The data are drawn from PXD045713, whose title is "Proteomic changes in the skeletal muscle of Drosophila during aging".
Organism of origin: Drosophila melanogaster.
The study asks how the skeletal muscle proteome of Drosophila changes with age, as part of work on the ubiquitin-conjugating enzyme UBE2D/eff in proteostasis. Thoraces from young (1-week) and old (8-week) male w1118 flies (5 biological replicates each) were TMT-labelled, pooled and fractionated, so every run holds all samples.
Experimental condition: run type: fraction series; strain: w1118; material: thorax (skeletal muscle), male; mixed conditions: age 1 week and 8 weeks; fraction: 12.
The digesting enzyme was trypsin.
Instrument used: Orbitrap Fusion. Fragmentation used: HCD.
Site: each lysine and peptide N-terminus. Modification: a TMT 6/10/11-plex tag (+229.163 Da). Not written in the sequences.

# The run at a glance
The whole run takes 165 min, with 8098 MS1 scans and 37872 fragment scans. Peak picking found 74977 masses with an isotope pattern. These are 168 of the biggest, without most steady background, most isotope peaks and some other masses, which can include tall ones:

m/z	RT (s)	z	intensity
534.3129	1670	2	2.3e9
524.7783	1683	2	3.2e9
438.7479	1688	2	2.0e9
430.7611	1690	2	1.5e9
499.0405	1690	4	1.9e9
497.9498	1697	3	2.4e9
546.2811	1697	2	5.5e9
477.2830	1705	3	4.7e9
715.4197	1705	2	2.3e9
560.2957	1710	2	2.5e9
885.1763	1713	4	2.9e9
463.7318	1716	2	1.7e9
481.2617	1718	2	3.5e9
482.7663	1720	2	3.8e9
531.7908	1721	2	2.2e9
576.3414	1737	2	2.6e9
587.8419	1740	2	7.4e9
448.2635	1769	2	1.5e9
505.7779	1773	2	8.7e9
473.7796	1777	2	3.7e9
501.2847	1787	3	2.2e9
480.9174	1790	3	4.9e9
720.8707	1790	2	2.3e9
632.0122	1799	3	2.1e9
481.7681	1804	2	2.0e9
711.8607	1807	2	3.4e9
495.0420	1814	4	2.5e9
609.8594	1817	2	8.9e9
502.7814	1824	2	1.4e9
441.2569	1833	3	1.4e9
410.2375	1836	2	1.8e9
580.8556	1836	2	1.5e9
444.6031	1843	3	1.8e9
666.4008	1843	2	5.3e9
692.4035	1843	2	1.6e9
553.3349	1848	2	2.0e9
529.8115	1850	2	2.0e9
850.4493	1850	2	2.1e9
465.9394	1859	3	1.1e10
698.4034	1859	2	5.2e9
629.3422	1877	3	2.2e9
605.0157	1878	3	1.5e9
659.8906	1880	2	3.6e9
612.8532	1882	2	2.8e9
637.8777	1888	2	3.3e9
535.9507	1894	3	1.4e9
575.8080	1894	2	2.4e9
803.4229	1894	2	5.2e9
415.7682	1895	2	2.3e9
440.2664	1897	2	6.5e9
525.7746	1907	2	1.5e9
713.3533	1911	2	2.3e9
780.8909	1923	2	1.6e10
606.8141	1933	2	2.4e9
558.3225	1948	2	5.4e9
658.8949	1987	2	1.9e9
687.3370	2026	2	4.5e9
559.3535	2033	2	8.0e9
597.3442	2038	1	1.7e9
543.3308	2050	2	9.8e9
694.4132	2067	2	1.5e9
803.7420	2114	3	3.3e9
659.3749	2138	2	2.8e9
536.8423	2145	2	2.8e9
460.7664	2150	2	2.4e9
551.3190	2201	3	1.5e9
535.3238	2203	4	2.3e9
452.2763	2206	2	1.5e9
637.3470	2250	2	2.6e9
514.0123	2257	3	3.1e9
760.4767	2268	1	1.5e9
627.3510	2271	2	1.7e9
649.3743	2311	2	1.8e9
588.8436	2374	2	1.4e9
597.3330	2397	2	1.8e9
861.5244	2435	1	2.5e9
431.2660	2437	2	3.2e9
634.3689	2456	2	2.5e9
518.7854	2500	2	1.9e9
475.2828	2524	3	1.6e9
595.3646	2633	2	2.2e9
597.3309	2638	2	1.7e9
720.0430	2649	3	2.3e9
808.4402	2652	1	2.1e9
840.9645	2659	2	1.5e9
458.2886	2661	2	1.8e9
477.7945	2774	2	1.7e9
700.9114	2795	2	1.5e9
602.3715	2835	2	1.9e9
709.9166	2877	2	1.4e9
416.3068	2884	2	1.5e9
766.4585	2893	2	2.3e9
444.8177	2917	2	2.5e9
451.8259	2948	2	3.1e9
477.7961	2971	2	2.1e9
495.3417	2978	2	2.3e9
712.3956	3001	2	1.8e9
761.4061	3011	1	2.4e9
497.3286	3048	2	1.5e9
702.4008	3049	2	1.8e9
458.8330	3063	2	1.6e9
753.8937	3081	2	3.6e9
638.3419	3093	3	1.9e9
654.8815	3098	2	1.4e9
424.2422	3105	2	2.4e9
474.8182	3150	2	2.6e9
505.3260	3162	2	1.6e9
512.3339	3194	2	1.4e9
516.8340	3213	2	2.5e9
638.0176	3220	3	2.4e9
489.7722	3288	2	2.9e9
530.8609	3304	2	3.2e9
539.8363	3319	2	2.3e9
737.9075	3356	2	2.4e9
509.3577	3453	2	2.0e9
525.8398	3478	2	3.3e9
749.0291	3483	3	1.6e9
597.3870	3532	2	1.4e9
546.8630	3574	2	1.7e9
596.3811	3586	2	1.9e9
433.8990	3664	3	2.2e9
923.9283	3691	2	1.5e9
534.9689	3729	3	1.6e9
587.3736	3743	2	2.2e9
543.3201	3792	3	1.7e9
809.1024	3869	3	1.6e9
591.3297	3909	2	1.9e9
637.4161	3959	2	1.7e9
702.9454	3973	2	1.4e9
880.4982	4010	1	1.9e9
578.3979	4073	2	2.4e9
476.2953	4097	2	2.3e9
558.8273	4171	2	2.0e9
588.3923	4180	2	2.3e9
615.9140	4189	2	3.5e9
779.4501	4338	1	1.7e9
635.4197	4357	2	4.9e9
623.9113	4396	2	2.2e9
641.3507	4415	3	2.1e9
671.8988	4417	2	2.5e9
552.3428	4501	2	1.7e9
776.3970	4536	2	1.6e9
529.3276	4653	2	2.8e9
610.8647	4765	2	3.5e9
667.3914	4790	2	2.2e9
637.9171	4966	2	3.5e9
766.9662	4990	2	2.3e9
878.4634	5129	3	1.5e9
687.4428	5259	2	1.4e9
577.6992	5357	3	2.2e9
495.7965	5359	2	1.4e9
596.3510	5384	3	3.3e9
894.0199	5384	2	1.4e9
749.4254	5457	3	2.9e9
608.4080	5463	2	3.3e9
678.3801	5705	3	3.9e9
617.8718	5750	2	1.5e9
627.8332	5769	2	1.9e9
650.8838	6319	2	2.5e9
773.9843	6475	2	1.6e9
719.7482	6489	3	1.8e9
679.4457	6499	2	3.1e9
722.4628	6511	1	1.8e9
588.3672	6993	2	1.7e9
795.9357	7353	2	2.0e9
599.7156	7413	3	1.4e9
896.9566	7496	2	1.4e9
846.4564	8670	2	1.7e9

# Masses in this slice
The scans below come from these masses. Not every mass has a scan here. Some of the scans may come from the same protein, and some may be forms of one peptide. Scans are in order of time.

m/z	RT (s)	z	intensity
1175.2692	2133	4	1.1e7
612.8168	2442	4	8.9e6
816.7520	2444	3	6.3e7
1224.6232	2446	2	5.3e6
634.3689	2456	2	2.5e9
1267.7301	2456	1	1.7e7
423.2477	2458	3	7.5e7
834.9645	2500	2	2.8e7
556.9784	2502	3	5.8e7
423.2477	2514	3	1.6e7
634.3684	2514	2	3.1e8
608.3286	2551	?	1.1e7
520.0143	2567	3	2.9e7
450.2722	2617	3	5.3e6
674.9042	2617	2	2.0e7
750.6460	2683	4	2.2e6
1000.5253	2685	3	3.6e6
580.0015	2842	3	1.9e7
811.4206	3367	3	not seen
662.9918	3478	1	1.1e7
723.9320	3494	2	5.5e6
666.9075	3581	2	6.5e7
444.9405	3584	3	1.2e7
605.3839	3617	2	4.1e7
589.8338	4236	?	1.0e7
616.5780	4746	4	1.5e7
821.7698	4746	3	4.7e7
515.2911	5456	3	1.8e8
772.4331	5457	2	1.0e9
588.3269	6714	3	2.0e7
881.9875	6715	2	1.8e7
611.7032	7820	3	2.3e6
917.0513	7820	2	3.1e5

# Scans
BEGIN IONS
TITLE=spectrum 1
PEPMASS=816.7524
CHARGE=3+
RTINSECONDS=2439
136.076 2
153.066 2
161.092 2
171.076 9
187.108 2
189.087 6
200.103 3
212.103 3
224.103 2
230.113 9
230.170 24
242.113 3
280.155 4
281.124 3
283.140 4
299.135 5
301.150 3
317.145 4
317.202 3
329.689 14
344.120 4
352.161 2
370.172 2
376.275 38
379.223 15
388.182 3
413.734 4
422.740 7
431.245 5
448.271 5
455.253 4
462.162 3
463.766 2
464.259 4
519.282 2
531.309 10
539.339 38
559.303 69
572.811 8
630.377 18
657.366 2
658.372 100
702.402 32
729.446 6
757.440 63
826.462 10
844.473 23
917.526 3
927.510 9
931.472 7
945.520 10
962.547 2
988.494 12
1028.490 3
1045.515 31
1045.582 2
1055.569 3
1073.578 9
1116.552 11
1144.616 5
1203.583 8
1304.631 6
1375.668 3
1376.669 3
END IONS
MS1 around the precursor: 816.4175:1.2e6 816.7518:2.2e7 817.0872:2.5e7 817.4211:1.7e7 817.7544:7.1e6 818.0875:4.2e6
Annotation:
y1 +K	376.28
y2 +Y	539.34
y3 +Y	702.40
y5 +ND	931.47
y6 +G	988.49
y7 +G	1045.52
y8 +A	1116.55
y9 +S	1203.58
y10 +T	1304.63
y11 +A	1375.67
b1 +S	317.20
b3 +GG	431.25
b4 +Q	559.30
b5 +V	658.37
b6 +V	757.44
b7 +S	844.47
b8 +T	945.52
b9 +Q	1073.58
b10 +A	1144.62
y7-NH3	1028.49
b7-H2O	826.46
b8-H2O	927.51
b9-H2O	1055.57
a4	531.31
a5	630.38
a6	729.45
a8	917.53
a9	1045.58
int(ST-CO)	161.09
int(ST-H2O)	171.08
int(VS)	187.11
int(ST)	189.09
int(QA)	200.10
int(TQ-H2O)	212.10
int(TQ)	230.11
int(TQA-H2O)	283.14
int(STQ-H2O)	299.14
int(TQA)	301.15
int(STQ)	317.15
int(GGND)	344.12
int(STQA)	388.18
Y immonium	136.08
cleaved tag	230.17
y11 isotope	1376.67
ID: SGGQVVSTQATSAGGNDYYK
How sure: 99%
Source protein: Probable sodium/potassium/calcium exchanger CG1090 (CG1090, Q9VN12)

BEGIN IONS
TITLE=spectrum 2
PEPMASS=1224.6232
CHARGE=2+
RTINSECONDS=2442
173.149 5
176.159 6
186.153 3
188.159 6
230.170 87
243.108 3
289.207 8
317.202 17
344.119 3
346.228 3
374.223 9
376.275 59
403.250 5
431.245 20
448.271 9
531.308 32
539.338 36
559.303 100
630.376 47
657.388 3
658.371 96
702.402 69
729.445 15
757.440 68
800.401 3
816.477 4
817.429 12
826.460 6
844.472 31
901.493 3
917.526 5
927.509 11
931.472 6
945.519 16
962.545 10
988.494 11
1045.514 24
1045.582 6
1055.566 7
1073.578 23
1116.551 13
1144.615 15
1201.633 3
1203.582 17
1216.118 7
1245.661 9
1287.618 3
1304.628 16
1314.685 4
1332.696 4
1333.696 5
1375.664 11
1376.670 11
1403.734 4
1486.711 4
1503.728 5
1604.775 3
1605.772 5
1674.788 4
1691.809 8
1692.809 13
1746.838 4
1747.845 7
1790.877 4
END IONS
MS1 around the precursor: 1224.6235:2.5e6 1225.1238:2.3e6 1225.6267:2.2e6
The same neutral mass as scan 1, at another charge and at about the same time. The peaks in common include scan 1's y3, y5, y6, y7, y8, y9, y10 and y11.
Annotation:
y1 +K	376.28
y2 +Y	539.34
y3 +Y	702.40
y4 +D	817.43
y5 +N	931.47
y6 +G	988.49
y7 +G	1045.51
y8 +A	1116.55
y9 +S	1203.58
y10 +T	1304.63
y11 +A	1375.66
y12 +Q	1503.73
y13 +T	1604.78
y14 +S	1691.81
y15 +V	1790.88
b1 +S	317.20
b2 +G	374.22
b3 +G	431.25
b4 +Q	559.30
b5 +V	658.37
b6 +V	757.44
b7 +S	844.47
b8 +T	945.52
b9 +Q	1073.58
b10 +A	1144.62
b11 +T	1245.66
b12 +S	1332.70
b13 +A	1403.73
b17	1746.84
y4-NH3	800.40
y12-NH3	1486.71
y14-NH3	1674.79
b7-H2O	826.46
b8-H2O	927.51
b9-H2O	1055.57
b12-H2O	1314.69
a1	289.21
a2	346.23
a3	403.25
a4	531.31
a5	630.38
a6	729.45
a7	816.48
a8	917.53
a9	1045.58
prec-NH3++	1216.12
int(GGQ)	243.11
int(GGND)	344.12
cleaved tag	230.17
b12 isotope	1333.70
y11 isotope	1376.67
y13 isotope	1605.77
y14 isotope	1692.81
b17 isotope	1747.85
ID: SGGQVVSTQATSAGGNDYYK
How sure: 99%
Source protein: Probable sodium/potassium/calcium exchanger CG1090 (CG1090, Q9VN12)

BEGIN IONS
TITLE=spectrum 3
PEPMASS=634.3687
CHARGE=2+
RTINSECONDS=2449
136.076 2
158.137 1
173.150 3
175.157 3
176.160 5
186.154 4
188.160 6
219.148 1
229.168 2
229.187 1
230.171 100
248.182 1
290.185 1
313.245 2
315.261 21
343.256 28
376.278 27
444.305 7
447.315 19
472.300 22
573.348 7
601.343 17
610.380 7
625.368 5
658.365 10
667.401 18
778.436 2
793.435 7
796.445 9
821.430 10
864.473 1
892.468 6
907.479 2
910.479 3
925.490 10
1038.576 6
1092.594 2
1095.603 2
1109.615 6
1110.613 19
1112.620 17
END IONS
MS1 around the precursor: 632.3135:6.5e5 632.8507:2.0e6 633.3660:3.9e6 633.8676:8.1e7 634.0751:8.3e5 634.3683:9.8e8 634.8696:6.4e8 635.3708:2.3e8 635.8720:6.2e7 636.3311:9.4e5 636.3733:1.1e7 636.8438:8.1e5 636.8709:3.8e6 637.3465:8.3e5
Annotation:
y1 +K	376.28
y2 +A	447.32
y3 +Y	610.38
y4 +G	667.40
y5 +E	796.45
y6 +E	925.49
b1 +L	343.26
b2 +E	472.30
b3 +E	601.34
b4 +G	658.37
b5 +Y	821.43
b6 +A	892.47
y5-H2O	778.44
y6-H2O	907.48
a1	315.26
a2	444.31
a3	573.35
a5	793.44
a6	864.47
prec-H2O++	625.37
Y immonium	136.08
cleaved tag	230.17
ID: LEEGYAK
How sure: 99%
Source protein: Arginine kinase 1 (Argk1, P48610)

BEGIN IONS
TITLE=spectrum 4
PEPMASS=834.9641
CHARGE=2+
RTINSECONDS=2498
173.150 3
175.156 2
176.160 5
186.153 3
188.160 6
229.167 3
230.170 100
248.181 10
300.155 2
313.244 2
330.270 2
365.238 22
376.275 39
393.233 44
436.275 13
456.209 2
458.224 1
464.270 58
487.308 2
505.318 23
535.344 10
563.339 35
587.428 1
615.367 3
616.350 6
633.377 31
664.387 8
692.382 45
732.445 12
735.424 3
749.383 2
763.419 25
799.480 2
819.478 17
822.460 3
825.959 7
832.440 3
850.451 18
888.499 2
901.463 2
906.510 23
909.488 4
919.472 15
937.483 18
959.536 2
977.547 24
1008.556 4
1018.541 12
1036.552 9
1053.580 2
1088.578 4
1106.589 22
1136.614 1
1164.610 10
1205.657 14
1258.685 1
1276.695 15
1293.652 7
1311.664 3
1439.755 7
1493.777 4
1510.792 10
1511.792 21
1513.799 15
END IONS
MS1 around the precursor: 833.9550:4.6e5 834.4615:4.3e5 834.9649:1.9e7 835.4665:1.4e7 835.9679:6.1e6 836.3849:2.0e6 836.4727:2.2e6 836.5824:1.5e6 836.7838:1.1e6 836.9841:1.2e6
Annotation:
y1 +K	376.28
y2 +E	505.32
y3 +Q	633.38
y4 +V	732.45
y5 +S	819.48
y6 +S	906.51
y7 +A	977.55
y8 +E	1106.59
y9 +V	1205.66
y10 +A	1276.70
b1 +Y	393.23
b2 +A	464.27
b3 +V	563.34
b4 +E	692.38
b5 +A	763.42
b6 +S	850.45
b7 +S	937.48
b8 +V	1036.55
b9 +Q	1164.61
b10 +E	1293.65
y2-H2O	487.31
y3-H2O	615.37
y3-NH3	616.35
y6-H2O	888.50
y7-H2O	959.54
y8-H2O	1088.58
y10-H2O	1258.69
b6-H2O	832.44
b7-H2O	919.47
b8-H2O	1018.54
a1	365.24
a2	436.28
a3	535.34
a4	664.39
a5	735.42
a6	822.46
a7	909.49
a8	1008.56
a9	1136.61
prec-H2O++	825.96
int(AVE)	300.16
cleaved tag	230.17
ID: YAVEASSVQEK
How sure: 99%
Source protein: Uncharacterized protein, isoform I (Dmel\CG8086, M9PB71)

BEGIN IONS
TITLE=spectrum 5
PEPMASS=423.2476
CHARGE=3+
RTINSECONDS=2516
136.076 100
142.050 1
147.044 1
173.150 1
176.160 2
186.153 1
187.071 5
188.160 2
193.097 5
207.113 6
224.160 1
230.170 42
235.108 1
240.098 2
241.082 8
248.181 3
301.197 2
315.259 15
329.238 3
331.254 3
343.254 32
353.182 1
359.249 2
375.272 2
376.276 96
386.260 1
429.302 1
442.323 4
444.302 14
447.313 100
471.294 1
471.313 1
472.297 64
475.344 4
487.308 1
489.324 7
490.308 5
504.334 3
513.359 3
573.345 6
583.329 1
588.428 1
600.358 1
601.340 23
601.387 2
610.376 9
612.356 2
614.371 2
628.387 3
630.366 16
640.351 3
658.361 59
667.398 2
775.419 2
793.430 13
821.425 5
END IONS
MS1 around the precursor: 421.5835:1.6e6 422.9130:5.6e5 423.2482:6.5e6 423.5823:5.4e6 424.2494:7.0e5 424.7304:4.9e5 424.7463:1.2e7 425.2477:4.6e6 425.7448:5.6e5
The same neutral mass as scan 3, in a different charge state. Shared peaks include scan 3's b2, b3, b4, b5, y1, y2, y3 and y4.
Annotation:
y1 +K	376.28
y2 +A	447.31
y2++	224.16
y3 +Y	610.38
y4 +G	667.40
b1 +L	343.25
b2 +E	472.30
b3 +E	601.34
b4 +G	658.36
b5 +Y	821.43
y1-NH3	359.25
y2-H2O	429.30
b3-H2O	583.33
b4-H2O	640.35
a1	315.26
a2	444.30
a3	573.35
a4	630.37
a5	793.43
int(EG)	187.07
int(YA-CO)	207.11
int(YA)	235.11
Y immonium	136.08
cleaved tag	230.17
ID: LEEGYAK
How sure: 99%
Source protein: Arginine kinase 1 (Argk1, P48610)

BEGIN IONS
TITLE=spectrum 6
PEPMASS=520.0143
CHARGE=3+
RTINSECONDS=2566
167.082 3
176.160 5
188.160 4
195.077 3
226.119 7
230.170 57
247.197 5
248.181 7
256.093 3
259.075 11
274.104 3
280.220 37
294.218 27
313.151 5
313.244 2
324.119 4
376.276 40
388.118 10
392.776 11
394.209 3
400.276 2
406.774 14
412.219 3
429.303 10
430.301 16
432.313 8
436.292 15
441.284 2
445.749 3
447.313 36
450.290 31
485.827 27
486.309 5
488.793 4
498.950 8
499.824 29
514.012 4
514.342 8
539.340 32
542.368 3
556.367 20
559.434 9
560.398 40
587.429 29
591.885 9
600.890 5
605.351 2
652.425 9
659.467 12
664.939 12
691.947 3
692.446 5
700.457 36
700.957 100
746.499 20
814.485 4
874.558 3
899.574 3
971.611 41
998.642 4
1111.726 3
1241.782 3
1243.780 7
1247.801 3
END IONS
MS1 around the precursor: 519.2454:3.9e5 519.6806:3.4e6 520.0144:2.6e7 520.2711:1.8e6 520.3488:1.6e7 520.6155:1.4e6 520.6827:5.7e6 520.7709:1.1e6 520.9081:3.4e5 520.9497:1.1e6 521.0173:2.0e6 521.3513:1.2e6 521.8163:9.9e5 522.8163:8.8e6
Annotation:
y1 +K	376.28
y2 +A	447.31
y3 +L	560.40
y4 +V	659.47
y5 +S	746.50
y6 +Q	874.56
y7 +P	971.61
y7++	486.31
b1 +K	587.43
b1++	294.22
b3++ +PQ	406.77
b4 +S	899.57
b4++	450.29
b5 +V	998.64
b5++	499.82
b6 +L	1111.73
b6++	556.37
b7++ +A	591.89
y2-H2O	429.30
b4-H2O++	441.28
a1	559.43
prec-H2O+++	514.01
prec-NH3+++	514.34
int(PQ)	226.12
int(PQS)	313.15
int(PQSV)	412.22
cleaved tag	230.17
ID: KPQSVLAK
How sure: 99%
Source protein: IP17216p (RpL23a, A1A6X4)

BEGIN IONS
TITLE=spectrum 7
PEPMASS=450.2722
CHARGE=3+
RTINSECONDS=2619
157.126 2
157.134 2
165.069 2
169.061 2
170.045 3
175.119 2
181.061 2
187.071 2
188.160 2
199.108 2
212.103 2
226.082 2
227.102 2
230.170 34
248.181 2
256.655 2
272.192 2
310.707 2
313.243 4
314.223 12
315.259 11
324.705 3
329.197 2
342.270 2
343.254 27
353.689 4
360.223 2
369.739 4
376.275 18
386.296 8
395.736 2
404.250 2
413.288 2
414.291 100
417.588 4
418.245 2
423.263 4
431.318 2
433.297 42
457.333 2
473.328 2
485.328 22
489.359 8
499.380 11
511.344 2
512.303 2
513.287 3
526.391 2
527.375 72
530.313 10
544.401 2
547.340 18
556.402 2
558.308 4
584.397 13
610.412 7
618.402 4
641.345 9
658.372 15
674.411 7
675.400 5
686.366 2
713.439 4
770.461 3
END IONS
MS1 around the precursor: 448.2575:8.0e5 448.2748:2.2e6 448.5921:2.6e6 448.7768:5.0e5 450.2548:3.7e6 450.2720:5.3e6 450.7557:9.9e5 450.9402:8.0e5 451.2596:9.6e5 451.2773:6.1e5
Annotation:
y1 +K	376.28
y2 +G	433.30
y3 +N	547.34
y4 +Q	675.40
b1 +I	343.25
b2 +A	414.29
b3 +I	527.38
b4 +M(ox)	674.41
y3-NH3	530.31
y4-NH3	658.37
b4-CH4SO	610.41
a1	315.26
a2	386.30
a3	499.38
cleaved tag	230.17
ID: IAIM(ox)QNGK
How sure: 99%
Source protein: Synaptotagmin 1 (Syt1, P21521)

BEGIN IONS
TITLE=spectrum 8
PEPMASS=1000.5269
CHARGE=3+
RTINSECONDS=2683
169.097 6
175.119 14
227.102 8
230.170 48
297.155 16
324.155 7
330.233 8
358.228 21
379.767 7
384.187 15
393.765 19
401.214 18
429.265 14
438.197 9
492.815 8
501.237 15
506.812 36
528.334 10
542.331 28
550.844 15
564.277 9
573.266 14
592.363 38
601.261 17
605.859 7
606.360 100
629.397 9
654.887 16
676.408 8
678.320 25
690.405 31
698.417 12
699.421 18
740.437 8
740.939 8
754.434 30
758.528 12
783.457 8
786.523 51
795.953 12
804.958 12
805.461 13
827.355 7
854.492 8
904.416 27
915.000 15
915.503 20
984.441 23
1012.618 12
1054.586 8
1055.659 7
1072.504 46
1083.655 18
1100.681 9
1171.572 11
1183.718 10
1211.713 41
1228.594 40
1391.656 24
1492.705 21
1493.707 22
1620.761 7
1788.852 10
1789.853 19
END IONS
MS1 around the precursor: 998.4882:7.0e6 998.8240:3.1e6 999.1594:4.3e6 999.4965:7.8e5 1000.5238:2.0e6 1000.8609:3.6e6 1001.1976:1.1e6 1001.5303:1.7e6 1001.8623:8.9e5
Annotation:
y1 +R	175.12
y3 +PE	401.21
y4 +Y	564.28
y5 +N	678.32
y7 +PE	904.42
y8++ +P	501.24
y9 +A	1072.50
y10 +V	1171.57
y11 +G	1228.59
y12 +Y	1391.66
y13 +T	1492.71
y14 +Q	1620.76
y16 +PA	1788.85
b1 +Q	358.23
b2 +A	429.27
b3 +K	786.52
b3++	393.77
b5 +PE	1012.62
b5++	506.81
b6 +A	1083.66
b6++	542.33
b7 +Q	1211.71
b7++	606.36
b8++ +P	654.89
b9++ +A	690.41
b10++ +Q	754.43
b11++ +T	804.96
b13++ +YG	915.00
y3-NH3	384.19
y8-NH3	984.44
b11-H2O++	795.95
a1	330.23
a3	758.53
a6	1055.66
a7	1183.72
int(PA)	169.10
int(PE)	227.10
int(AQP)	297.16
int(PPE)	324.16
int(PPEN)	438.20
int(PPENY)	601.26
cleaved tag	230.17
b11++ isotope	805.46
b13++ isotope	915.50
y13 isotope	1493.71
y16 isotope	1789.85
ID: QAKPEAQPAQTYGVAPPENYPER
How sure: 99%
Source protein: Protein spaetzle 3 (spz3, Q9VLV7)

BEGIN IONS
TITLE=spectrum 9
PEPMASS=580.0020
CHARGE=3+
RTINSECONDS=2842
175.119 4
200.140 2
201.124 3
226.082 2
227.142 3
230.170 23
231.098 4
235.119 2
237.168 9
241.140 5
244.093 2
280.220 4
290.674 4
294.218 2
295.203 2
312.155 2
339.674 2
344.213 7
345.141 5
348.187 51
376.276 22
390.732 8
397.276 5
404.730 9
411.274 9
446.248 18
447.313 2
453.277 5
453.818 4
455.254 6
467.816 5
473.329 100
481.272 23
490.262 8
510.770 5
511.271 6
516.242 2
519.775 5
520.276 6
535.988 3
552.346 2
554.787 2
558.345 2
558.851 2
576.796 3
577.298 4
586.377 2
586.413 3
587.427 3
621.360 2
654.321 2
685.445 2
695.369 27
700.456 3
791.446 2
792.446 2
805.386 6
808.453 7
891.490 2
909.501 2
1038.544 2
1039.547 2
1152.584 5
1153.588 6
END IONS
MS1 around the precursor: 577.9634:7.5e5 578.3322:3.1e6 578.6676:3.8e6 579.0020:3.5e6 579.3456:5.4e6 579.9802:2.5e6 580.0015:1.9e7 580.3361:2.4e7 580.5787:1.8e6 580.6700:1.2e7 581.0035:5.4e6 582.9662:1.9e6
Annotation:
y1 +K	376.28
y2 +P	473.33
y2++	237.17
y3 +I	586.41
y4 +N	700.46
b1 +N	344.21
b2 +H	481.27
b2++	241.14
b3++ +V	290.67
b4 +D	695.37
b4++	348.19
b5 +I	808.45
b5++	404.73
b6 +T	909.50
b6++	455.25
b7 +E	1038.54
b7++	519.78
b8 +N	1152.58
b8++	576.80
b4-NH3++	339.67
b6-H2O	891.49
b6-H2O++	446.25
b7-H2O++	510.77
a2	453.28
a3	552.35
int(EN-H2O)	226.08
int(TE)	231.10
int(EN)	244.09
int(TEN)	345.14
cleaved tag	230.17
b7-H2O++ isotope	511.27
b7++ isotope	520.28
b8++ isotope	577.30
b7 isotope	1039.55
b8 isotope	1153.59
ID: NHVDITENIPK
How sure: 99%
Source protein: 60S ribosomal export protein NMD3 (Nmd3, O46050)

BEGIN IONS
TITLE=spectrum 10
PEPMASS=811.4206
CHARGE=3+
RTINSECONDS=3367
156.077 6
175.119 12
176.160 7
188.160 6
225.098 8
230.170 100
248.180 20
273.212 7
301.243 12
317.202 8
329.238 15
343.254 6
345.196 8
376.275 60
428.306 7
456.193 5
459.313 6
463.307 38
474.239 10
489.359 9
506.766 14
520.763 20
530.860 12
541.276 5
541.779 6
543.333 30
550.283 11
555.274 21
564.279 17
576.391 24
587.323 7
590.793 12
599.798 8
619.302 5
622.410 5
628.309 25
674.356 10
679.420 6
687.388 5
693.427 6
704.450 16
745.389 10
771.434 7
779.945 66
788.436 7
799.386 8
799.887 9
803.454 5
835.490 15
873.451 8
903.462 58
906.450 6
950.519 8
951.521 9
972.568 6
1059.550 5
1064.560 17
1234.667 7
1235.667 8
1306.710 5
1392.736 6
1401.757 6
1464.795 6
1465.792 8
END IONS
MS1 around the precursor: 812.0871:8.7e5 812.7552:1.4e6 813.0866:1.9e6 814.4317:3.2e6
Annotation:
y1 +K	376.28
y2 +S	463.31
y3 +L	576.39
y4 +Q	704.45
y5 +M	835.49
y6 +D	950.52
y7 +N	1064.56
y9 +GI	1234.67
y11 +SA	1392.74
b1 +V	329.24
b2 +V	428.31
b3 +D	543.33
b5 +SG	687.39
b6 +T	788.44
b7 +D	903.46
b8++ +H	520.76
b9++ +S	564.28
b10++ +A	599.80
b11++ +G	628.31
b14++ +IND	799.39
b9-H2O++	555.27
b10-H2O++	590.79
b11-H2O++	619.30
a1	301.24
int(HS)	225.10
cleaved tag	230.17
b14++ isotope	799.89
y6 isotope	951.52
y9 isotope	1235.67
ID: VVDSGTDHSAGINDMQLSK
How sure: 99%
Source protein: Eukaryotic translation initiation factor 3 subunit I (eIF3i, O02195)

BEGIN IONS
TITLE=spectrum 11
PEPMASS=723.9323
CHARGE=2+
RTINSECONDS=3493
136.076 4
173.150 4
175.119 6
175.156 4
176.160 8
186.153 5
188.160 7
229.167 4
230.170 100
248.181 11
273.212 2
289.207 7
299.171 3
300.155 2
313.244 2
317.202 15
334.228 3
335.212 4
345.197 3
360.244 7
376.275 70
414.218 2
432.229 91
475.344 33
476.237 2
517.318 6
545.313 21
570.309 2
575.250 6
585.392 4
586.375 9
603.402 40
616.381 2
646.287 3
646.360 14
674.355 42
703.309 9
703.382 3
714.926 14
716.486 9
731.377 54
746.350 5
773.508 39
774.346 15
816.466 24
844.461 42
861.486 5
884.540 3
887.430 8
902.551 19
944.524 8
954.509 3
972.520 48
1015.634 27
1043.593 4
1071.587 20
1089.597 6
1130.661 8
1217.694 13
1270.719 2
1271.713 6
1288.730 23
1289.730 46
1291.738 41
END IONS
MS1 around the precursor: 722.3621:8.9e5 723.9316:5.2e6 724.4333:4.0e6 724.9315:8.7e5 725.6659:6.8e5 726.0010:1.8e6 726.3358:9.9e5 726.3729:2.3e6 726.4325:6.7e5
Annotation:
y1 +K	376.28
y2 +V	475.34
y3 +Q	603.40
y4 +I	716.49
y5 +G	773.51
y6 +E	902.55
y7 +L	1015.63
y8 +D	1130.66
b1 +S	317.20
b2 +D	432.23
b3 +L	545.31
b4 +E	674.36
b5 +G	731.38
b6 +I	844.46
b7 +Q	972.52
b8 +V	1071.59
y3-H2O	585.39
y3-NH3	586.38
y6-H2O	884.54
b2-H2O	414.22
b7-H2O	954.51
a1	289.21
a3	517.32
a4	646.36
a5	703.38
a6	816.47
a7	944.52
a8	1043.59
prec-H2O++	714.93
int(GIQ)	299.17
int(LEG)	300.16
cleaved tag	230.17
ID: SDLEGIQVK
How sure: 99%
Source protein: Probable ATP-dependent RNA helicase DDX46 (CG6227, C5I7F1)

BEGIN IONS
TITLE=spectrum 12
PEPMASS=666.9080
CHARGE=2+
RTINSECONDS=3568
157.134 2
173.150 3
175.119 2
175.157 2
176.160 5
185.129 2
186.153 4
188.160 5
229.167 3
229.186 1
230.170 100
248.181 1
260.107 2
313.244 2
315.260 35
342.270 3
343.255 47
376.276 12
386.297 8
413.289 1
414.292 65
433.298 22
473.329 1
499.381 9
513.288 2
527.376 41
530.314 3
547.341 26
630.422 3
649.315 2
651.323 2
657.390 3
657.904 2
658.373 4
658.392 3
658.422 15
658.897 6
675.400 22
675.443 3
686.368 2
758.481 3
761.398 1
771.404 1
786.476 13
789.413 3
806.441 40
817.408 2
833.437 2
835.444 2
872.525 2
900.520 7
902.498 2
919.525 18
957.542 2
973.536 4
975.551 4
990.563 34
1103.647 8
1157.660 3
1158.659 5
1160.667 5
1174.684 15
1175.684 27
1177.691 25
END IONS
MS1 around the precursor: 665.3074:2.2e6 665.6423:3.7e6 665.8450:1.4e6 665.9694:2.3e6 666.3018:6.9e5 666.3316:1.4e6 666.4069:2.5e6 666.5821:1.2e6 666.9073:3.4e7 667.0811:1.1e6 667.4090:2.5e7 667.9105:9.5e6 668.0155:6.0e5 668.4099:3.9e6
Against scan 7, this peptide measures about 15.99 Da lighter. Recurring here: scan 7's b1, b2, b3, y1, y2, y3 and y4. Shifted by that mass: scan 7's b4 to 658.42.
Annotation:
y1 +K	376.28
y2 +G	433.30
y3 +N	547.34
y4 +Q	675.40
y5 +M	806.44
y6 +I	919.53
y7 +A	990.56
b1 +I	343.26
b2 +A	414.29
b3 +I	527.38
b4 +M	658.42
b5 +Q	786.48
b6 +N	900.52
b7 +G	957.54
y3-NH3	530.31
y4-H2O	657.39
y4-NH3	658.37
y5-NH3	789.41
y6-NH3	902.50
y7-NH3	973.54
a1	315.26
a2	386.30
a3	499.38
a4	630.42
a5	758.48
a6	872.53
prec-H2O++	657.90
prec-NH3++	658.39
int(AI-CO)	157.13
int(AI)	185.13
int(MQ)	260.11
cleaved tag	230.17
ID: IAIMQNGK
How sure: 99%
Source protein: Synaptotagmin 1 (Syt1, P21521)

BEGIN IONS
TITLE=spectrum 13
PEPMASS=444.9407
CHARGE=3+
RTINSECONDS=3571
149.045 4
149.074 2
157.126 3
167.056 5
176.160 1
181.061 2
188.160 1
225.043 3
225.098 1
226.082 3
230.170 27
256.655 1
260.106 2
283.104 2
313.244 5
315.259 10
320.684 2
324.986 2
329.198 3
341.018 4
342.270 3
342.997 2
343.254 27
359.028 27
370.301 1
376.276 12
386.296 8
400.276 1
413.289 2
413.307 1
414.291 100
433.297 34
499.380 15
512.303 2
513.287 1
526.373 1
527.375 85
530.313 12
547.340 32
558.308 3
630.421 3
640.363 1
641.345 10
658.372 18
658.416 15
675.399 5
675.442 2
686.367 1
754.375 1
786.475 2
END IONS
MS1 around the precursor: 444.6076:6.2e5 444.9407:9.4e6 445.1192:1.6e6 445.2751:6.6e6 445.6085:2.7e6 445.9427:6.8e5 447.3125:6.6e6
The same neutral mass as scan 12, at another charge and at about the same time. Shared peaks include that scan's b2, b3, b4, b5, y1, y2, y3 and y4.
Annotation:
y1 +K	376.28
y2 +G	433.30
y3 +N	547.34
y4 +Q	675.40
b1 +I	343.25
b2 +A	414.29
b3 +I	527.38
b4 +M	658.42
b5 +Q	786.48
y3-NH3	530.31
y4-NH3	658.37
a1	315.26
a2	386.30
a3	499.38
a4	630.42
int(MQ)	260.11
cleaved tag	230.17
ID: IAIMQNGK
How sure: 99%
Source protein: Synaptotagmin 1 (Syt1, P21521)

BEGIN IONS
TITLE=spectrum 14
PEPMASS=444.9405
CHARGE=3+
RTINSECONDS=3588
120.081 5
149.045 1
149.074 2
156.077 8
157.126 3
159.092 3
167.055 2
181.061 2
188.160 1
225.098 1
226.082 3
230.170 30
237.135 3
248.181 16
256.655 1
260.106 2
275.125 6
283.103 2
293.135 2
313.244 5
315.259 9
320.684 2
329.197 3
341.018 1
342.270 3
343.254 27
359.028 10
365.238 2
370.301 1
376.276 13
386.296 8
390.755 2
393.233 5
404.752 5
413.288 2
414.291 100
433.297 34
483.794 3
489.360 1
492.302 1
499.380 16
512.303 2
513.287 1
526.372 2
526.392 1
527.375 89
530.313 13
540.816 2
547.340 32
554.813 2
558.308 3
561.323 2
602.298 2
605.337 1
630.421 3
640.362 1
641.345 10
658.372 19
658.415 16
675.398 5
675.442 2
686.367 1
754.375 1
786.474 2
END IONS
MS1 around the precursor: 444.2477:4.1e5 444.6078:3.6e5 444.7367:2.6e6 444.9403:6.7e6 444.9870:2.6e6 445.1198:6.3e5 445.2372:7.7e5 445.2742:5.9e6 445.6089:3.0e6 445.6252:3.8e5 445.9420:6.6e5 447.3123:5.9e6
The same precursor as scan 13 and at about the same time. Recurring here: scan 13's b2, b3, b4, b5, y1, y2, y3 and y4.
Annotation:
y1 +K	376.28
y2 +G	433.30
y3 +N	547.34
y4 +Q	675.40
b1 +I	343.25
b2 +A	414.29
b3 +I	527.38
b4 +M	658.42
b5 +Q	786.47
y3-NH3	530.31
y4-NH3	658.37
a1	315.26
a2	386.30
a3	499.38
a4	630.42
int(MQ)	260.11
cleaved tag	230.17
ID: IAIMQNGK
How sure: 99%
Source protein: Synaptotagmin 1 (Syt1, P21521)

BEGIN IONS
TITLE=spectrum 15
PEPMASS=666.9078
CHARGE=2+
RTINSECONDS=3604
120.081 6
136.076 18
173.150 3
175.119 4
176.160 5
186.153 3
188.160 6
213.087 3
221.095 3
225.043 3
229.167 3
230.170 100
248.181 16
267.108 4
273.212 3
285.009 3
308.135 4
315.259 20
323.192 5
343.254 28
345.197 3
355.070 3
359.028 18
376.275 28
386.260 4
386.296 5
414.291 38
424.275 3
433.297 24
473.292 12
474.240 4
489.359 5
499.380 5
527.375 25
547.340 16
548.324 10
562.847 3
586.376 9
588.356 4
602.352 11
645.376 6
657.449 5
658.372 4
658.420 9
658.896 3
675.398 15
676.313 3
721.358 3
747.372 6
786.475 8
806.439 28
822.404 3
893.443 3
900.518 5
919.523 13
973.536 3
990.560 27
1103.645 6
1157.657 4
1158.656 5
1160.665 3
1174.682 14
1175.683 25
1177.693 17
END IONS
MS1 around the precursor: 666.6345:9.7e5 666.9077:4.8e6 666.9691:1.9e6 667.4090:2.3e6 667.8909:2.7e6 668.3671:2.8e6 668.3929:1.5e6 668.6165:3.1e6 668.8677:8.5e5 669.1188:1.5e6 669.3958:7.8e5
The same precursor as scan 12. The peaks in common include scan 12's b6, y1, y2, y3, y4, y5, y6 and y7.
Annotation:
y1 +K	376.28
y2 +G	433.30
y3 +N	547.34
y4 +Q	675.40
y5 +M	806.44
y6 +I	919.52
y7 +A	990.56
b1 +I	343.25
b2 +A	414.29
b3 +I	527.38
b4 +M	658.42
b5 +Q	786.48
b6 +N	900.52
y4-NH3	658.37
y7-NH3	973.54
a1	315.26
a2	386.30
a3	499.38
cleaved tag	230.17
ID: IAIMQNGK
How sure: 99%
Source protein: Synaptotagmin 1 (Syt1, P21521)

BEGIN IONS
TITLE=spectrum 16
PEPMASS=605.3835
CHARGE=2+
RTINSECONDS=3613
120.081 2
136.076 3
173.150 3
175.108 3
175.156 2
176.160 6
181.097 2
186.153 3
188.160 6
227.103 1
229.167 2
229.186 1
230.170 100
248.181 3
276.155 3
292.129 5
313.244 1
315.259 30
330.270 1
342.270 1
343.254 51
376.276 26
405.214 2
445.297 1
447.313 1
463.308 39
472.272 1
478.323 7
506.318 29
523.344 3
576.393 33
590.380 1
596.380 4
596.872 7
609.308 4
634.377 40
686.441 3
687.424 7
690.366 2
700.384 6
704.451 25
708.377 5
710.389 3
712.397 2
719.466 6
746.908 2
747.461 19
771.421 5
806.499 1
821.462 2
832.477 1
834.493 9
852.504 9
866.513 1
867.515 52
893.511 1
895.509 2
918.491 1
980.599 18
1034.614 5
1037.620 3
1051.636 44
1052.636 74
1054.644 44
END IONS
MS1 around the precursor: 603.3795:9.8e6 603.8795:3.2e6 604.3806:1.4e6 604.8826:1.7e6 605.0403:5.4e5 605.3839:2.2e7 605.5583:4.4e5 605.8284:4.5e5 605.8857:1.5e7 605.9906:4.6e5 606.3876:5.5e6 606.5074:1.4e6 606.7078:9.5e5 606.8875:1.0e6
Annotation:
y1 +K	376.28
y2 +S	463.31
y3 +I	576.39
y5 +AG	704.45
y6 +Y	867.52
b1 +L	343.25
b2 +Y	506.32
b4 +AG	634.38
b5 +I	747.46
b6 +S	834.49
y2-H2O	445.30
y5-H2O	686.44
y5-NH3	687.42
a1	315.26
a2	478.32
a5	719.47
a6	806.50
prec-H2O++	596.38
prec-NH3++	596.87
int(YAG)	292.13
int(YAGI)	405.21
Y immonium	136.08
cleaved tag	230.17
ID: LYAGISK
How sure: 95%
Source protein: Juvenile hormone binding protein 15 (Jhbp15, Q9VDF6)

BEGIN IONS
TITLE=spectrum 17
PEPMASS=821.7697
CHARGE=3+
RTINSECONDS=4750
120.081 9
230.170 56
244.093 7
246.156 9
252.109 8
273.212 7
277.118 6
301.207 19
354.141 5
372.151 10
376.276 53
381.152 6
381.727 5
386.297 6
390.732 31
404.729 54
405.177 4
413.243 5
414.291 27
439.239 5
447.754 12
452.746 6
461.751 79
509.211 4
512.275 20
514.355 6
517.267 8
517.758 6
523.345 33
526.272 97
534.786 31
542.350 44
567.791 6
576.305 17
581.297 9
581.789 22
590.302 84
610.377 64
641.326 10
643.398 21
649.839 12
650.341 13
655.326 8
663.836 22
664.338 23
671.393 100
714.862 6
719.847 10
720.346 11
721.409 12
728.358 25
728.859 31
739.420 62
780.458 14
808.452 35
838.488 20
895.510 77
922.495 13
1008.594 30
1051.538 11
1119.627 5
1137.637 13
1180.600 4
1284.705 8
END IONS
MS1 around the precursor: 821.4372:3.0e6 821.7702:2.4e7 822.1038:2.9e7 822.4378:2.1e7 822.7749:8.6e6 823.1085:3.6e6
Annotation:
y1 +K	376.28
y2 +F	523.35
y3 +S	610.38
y4 +E	739.42
y5 +V	838.49
y6 +G	895.51
y7 +L	1008.59
y8 +E	1137.64
y9 +F	1284.71
y14+++	641.33
b1 +A	301.21
b2 +I	414.29
b3 +Q	542.35
b4 +E	671.39
b5 +H	808.45
b5++	404.73
b6 +N	922.50
b6++	461.75
b7 +E	1051.54
b7++	526.27
b8++ +Q	590.30
b9++ +F	663.84
b10++ +E	728.36
y4-H2O	721.41
y8-H2O	1119.63
b6-H2O++	452.75
b7-H2O++	517.27
b7-NH3++	517.76
b8-H2O++	581.30
b8-NH3++	581.79
b9-NH3++	655.33
b10-NH3++	719.85
a1	273.21
a2	386.30
a3	514.36
a4	643.40
a5	780.46
int(NE)	244.09
int(HN)	252.11
int(FE)	277.12
int(NEQ-H2O)	354.14
int(NEQ)	372.15
int(EHN)	381.15
int(EQF)	405.18
int(QEHN)	509.21
F immonium	120.08
cleaved tag	230.17
b9++ isotope	664.34
b10-NH3++ isotope	720.35
b10++ isotope	728.86
ID: AIQEHNEQFELGVESFK
How sure: 99%
Source protein: Cathepsin propeptide inhibitor domain-containing protein (Dmel\CG6357, A1Z9I0)

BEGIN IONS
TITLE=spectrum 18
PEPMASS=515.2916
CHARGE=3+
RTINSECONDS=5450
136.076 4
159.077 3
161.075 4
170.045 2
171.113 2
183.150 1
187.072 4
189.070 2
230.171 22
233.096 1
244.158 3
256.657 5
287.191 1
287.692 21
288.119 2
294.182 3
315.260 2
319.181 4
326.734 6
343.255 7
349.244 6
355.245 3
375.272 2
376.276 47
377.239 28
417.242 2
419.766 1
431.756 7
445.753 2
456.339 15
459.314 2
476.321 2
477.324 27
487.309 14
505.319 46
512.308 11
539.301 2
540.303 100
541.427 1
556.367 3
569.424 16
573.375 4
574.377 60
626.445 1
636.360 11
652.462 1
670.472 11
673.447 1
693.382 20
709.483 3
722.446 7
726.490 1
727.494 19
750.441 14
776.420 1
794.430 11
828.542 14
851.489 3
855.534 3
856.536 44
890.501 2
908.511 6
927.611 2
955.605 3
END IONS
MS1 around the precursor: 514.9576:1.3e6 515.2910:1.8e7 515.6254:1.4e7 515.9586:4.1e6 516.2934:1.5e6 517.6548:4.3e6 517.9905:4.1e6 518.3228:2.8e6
Annotation:
y1 +K	376.28
y2 +E	505.32
y3 +M	636.36
y4 +G	693.38
y5 +T	794.43
b1 +F	377.24
b2 +Y	540.30
b4 +PL	750.44
b5 +T	851.49
b6 +G	908.51
y2-H2O	487.31
y2-H2O++	244.16
y5-H2O	776.42
b6-H2O	890.50
a1	349.24
a2	512.31
a4	722.45
int(TG)	159.08
int(GM-CO)	161.08
int(GM)	189.07
Y immonium	136.08
cleaved tag	230.17
ID: FYPLTGMEK
How sure: 99%
Source protein: Arginine kinase 1 (Argk1, P48610)

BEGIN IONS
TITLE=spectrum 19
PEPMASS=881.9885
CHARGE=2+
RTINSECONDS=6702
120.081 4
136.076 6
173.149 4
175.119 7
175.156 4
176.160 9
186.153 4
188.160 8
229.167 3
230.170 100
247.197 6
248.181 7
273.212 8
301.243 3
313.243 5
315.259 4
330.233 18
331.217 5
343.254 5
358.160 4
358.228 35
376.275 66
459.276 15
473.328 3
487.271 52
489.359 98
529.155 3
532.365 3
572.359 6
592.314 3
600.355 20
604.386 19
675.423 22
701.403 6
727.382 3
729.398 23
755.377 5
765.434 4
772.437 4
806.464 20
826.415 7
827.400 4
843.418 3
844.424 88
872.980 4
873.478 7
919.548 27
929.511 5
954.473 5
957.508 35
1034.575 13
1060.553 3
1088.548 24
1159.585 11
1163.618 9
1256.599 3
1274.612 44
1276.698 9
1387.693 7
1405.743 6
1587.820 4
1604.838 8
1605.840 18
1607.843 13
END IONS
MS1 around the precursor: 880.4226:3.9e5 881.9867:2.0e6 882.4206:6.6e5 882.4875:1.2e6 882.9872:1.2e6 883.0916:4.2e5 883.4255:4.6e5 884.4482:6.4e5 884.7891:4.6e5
Annotation:
y1 +K	376.28
y2 +I	489.36
y3 +D	604.39
y4 +A	675.42
y5 +M	806.46
y6 +L	919.55
y7 +D	1034.58
y8 +E	1163.62
y9 +L	1276.70
y10 +E	1405.74
b1 +Q	358.23
b2 +E	487.27
b3 +L	600.36
b4 +E	729.40
b5 +D	844.42
b6 +L	957.51
b7 +M	1088.55
b8 +A	1159.59
b9 +D	1274.61
b10 +I	1387.69
b5-H2O	826.42
b5-NH3	827.40
b9-H2O	1256.60
a1	330.23
a2	459.28
a3	572.36
a4	701.40
a6	929.51
a7	1060.55
prec-H2O++	872.98
prec-NH3++	873.48
int(LED)	358.16
cleaved tag	230.17
ID: QELEDLMADIK
How sure: 99%
Source protein: Syntaxin-1A (Syx1A, Q24547)

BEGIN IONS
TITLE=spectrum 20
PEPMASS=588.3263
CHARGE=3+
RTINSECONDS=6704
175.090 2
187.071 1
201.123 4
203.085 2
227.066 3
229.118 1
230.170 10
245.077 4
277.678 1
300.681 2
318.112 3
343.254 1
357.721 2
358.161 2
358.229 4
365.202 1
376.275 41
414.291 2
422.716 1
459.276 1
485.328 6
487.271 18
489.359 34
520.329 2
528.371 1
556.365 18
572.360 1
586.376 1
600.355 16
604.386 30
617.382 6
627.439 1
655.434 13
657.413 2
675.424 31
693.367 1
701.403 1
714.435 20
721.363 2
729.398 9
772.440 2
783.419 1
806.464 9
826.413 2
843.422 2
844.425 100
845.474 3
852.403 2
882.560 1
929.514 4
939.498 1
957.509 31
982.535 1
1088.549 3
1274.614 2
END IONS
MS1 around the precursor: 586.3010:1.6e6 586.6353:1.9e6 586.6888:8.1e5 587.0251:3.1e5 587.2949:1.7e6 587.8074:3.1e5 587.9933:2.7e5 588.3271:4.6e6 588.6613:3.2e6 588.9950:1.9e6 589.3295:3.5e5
Same neutral mass as scan 19, at another charge and at about the same time. The peaks in common include that scan's b6, b7, b9, y1, y2, y3, y4 and y5.
Annotation:
y1 +K	376.28
y2 +I	489.36
y3 +D	604.39
y4 +A	675.42
y5 +M	806.46
b1 +Q	358.23
b2 +E	487.27
b3 +L	600.36
b4 +E	729.40
b5 +D	844.43
b6 +L	957.51
b7 +M	1088.55
b9 +AD	1274.61
y3-H2O	586.38
y4-H2O	657.41
b5-H2O	826.41
b6-H2O	939.50
a2	459.28
a3	572.36
a4	701.40
a6	929.51
int(MA-CO)	175.09
int(AD)	187.07
int(DL-CO)	201.12
int(MA)	203.09
int(ED-H2O)	227.07
int(DL)	229.12
int(ED)	245.08
int(MAD)	318.11
int(LED)	358.16
cleaved tag	230.17
ID: QELEDLMADIK
How sure: 99%
Source protein: Syntaxin-1A (Syx1A, Q24547)

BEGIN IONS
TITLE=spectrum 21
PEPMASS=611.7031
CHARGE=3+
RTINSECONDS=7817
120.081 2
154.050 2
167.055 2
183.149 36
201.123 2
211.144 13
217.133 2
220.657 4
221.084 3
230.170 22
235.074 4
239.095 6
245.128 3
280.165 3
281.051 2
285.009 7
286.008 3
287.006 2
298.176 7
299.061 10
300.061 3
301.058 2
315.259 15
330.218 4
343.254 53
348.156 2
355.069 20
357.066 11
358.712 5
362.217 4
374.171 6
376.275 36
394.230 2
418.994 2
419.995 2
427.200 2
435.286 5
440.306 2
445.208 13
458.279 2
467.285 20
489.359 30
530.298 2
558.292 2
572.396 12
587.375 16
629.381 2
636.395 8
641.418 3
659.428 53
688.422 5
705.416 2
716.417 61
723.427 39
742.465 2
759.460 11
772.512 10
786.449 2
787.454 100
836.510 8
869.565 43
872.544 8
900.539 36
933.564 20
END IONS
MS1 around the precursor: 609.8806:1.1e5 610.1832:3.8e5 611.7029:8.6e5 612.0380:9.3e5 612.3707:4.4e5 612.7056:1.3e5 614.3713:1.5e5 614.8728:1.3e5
Annotation:
y1 +K	376.28
y2 +L	489.36
y3 +M(ox)	636.40
y4 +S	723.43
y4++	362.22
y5 +I	836.51
y6 +P	933.56
y6++	467.29
b1 +I	343.25
b2 +P	440.31
b3 +F	587.38
b4 +E	716.42
b5 +A	787.45
b6 +I	900.54
y3-CH4SO	572.40
y4-CH4SO	659.43
y4-H2O	705.42
y4-CH4SO++	330.22
y5-CH4SO	772.51
y6-CH4SO	869.57
y6-CH4SO++	435.29
y6-H2O++	458.28
a1	315.26
a4	688.42
a5	759.46
a6	872.54
int(IP-CO)	183.15
int(IS)	201.12
int(IP)	211.14
int(PF-CO)	217.13
int(SM(ox))	235.07
int(PF)	245.13
int(PIS-H2O)	280.17
int(PIS)	298.18
int(FEA)	348.16
int(PFE)	374.17
int(PFEA)	445.21
int(PFEAI)	558.29
F immonium	120.08
cleaved tag	230.17
ID: IPFEAIPISM(ox)LK
How sure: 99%
Source protein: GH16740p (GstT4, Q8MRM0)

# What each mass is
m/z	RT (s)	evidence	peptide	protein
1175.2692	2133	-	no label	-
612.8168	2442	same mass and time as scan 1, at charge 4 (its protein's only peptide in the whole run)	SGGQVVSTQATSAGGNDYYK	CG1090 (rests on one peptide)
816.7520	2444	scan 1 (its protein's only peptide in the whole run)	SGGQVVSTQATSAGGNDYYK	CG1090 (rests on one peptide)
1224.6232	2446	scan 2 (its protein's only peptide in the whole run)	SGGQVVSTQATSAGGNDYYK	CG1090 (rests on one peptide)
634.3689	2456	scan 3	LEEGYAK	Argk1
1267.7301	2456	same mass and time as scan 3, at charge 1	LEEGYAK	Argk1
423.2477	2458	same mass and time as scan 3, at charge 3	LEEGYAK	Argk1
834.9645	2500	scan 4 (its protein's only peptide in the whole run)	YAVEASSVQEK	Uncharacterized protein, isoform I (M9PB71) (rests on one peptide)
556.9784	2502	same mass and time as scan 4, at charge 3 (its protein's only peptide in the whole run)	YAVEASSVQEK	Uncharacterized protein, isoform I (M9PB71) (rests on one peptide)
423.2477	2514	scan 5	LEEGYAK	Argk1
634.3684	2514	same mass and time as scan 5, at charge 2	LEEGYAK	Argk1
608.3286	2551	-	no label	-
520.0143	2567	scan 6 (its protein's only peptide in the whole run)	KPQSVLAK	RpL23a (rests on one peptide)
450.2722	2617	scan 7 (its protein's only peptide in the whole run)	IAIM(ox)QNGK	Syt1 (rests on one peptide)
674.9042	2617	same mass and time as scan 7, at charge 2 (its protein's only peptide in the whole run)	IAIM(ox)QNGK	Syt1 (rests on one peptide)
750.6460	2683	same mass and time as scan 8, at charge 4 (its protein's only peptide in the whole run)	QAKPEAQPAQTYGVAPPENYPER	spz3 (rests on one peptide)
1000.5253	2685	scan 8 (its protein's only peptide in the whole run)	QAKPEAQPAQTYGVAPPENYPER	spz3 (rests on one peptide)
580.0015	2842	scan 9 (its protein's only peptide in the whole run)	NHVDITENIPK	Nmd3 (rests on one peptide)
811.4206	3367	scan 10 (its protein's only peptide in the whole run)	VVDSGTDHSAGINDMQLSK	eIF3i (rests on one peptide)
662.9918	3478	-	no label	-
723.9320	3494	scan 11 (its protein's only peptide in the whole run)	SDLEGIQVK	Probable ATP-dependent RNA helicase DDX46 (C5I7F1) (rests on one peptide)
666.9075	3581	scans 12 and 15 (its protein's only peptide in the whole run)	IAIMQNGK	Syt1 (rests on one peptide)
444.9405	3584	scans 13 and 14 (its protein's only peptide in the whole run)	IAIMQNGK	Syt1 (rests on one peptide)
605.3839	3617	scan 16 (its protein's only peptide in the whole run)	LYAGISK	Jhbp15 (rests on one peptide)
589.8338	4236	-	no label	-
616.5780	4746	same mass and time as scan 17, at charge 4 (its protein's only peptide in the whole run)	AIQEHNEQFELGVESFK	Cathepsin propeptide inhibitor domain-containing protein (A1Z9I0) (rests on one peptide)
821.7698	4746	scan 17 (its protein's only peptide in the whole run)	AIQEHNEQFELGVESFK	Cathepsin propeptide inhibitor domain-containing protein (A1Z9I0) (rests on one peptide)
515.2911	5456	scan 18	FYPLTGMEK	Argk1
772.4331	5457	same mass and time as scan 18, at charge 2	FYPLTGMEK	Argk1
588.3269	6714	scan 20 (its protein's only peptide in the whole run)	QELEDLMADIK	Syx1A (rests on one peptide)
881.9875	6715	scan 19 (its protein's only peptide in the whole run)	QELEDLMADIK	Syx1A (rests on one peptide)
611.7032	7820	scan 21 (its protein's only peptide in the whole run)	IPFEAIPISM(ox)LK	GstT4 (rests on one peptide)
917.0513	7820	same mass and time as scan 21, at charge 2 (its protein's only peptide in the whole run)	IPFEAIPISM(ox)LK	GstT4 (rests on one peptide)

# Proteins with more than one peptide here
- Scans 3, 5 and 18: 2 peptides of Arginine kinase 1 (Argk1, P48610). These scans cover residues 10-16 and 167-175 of its 356 residues.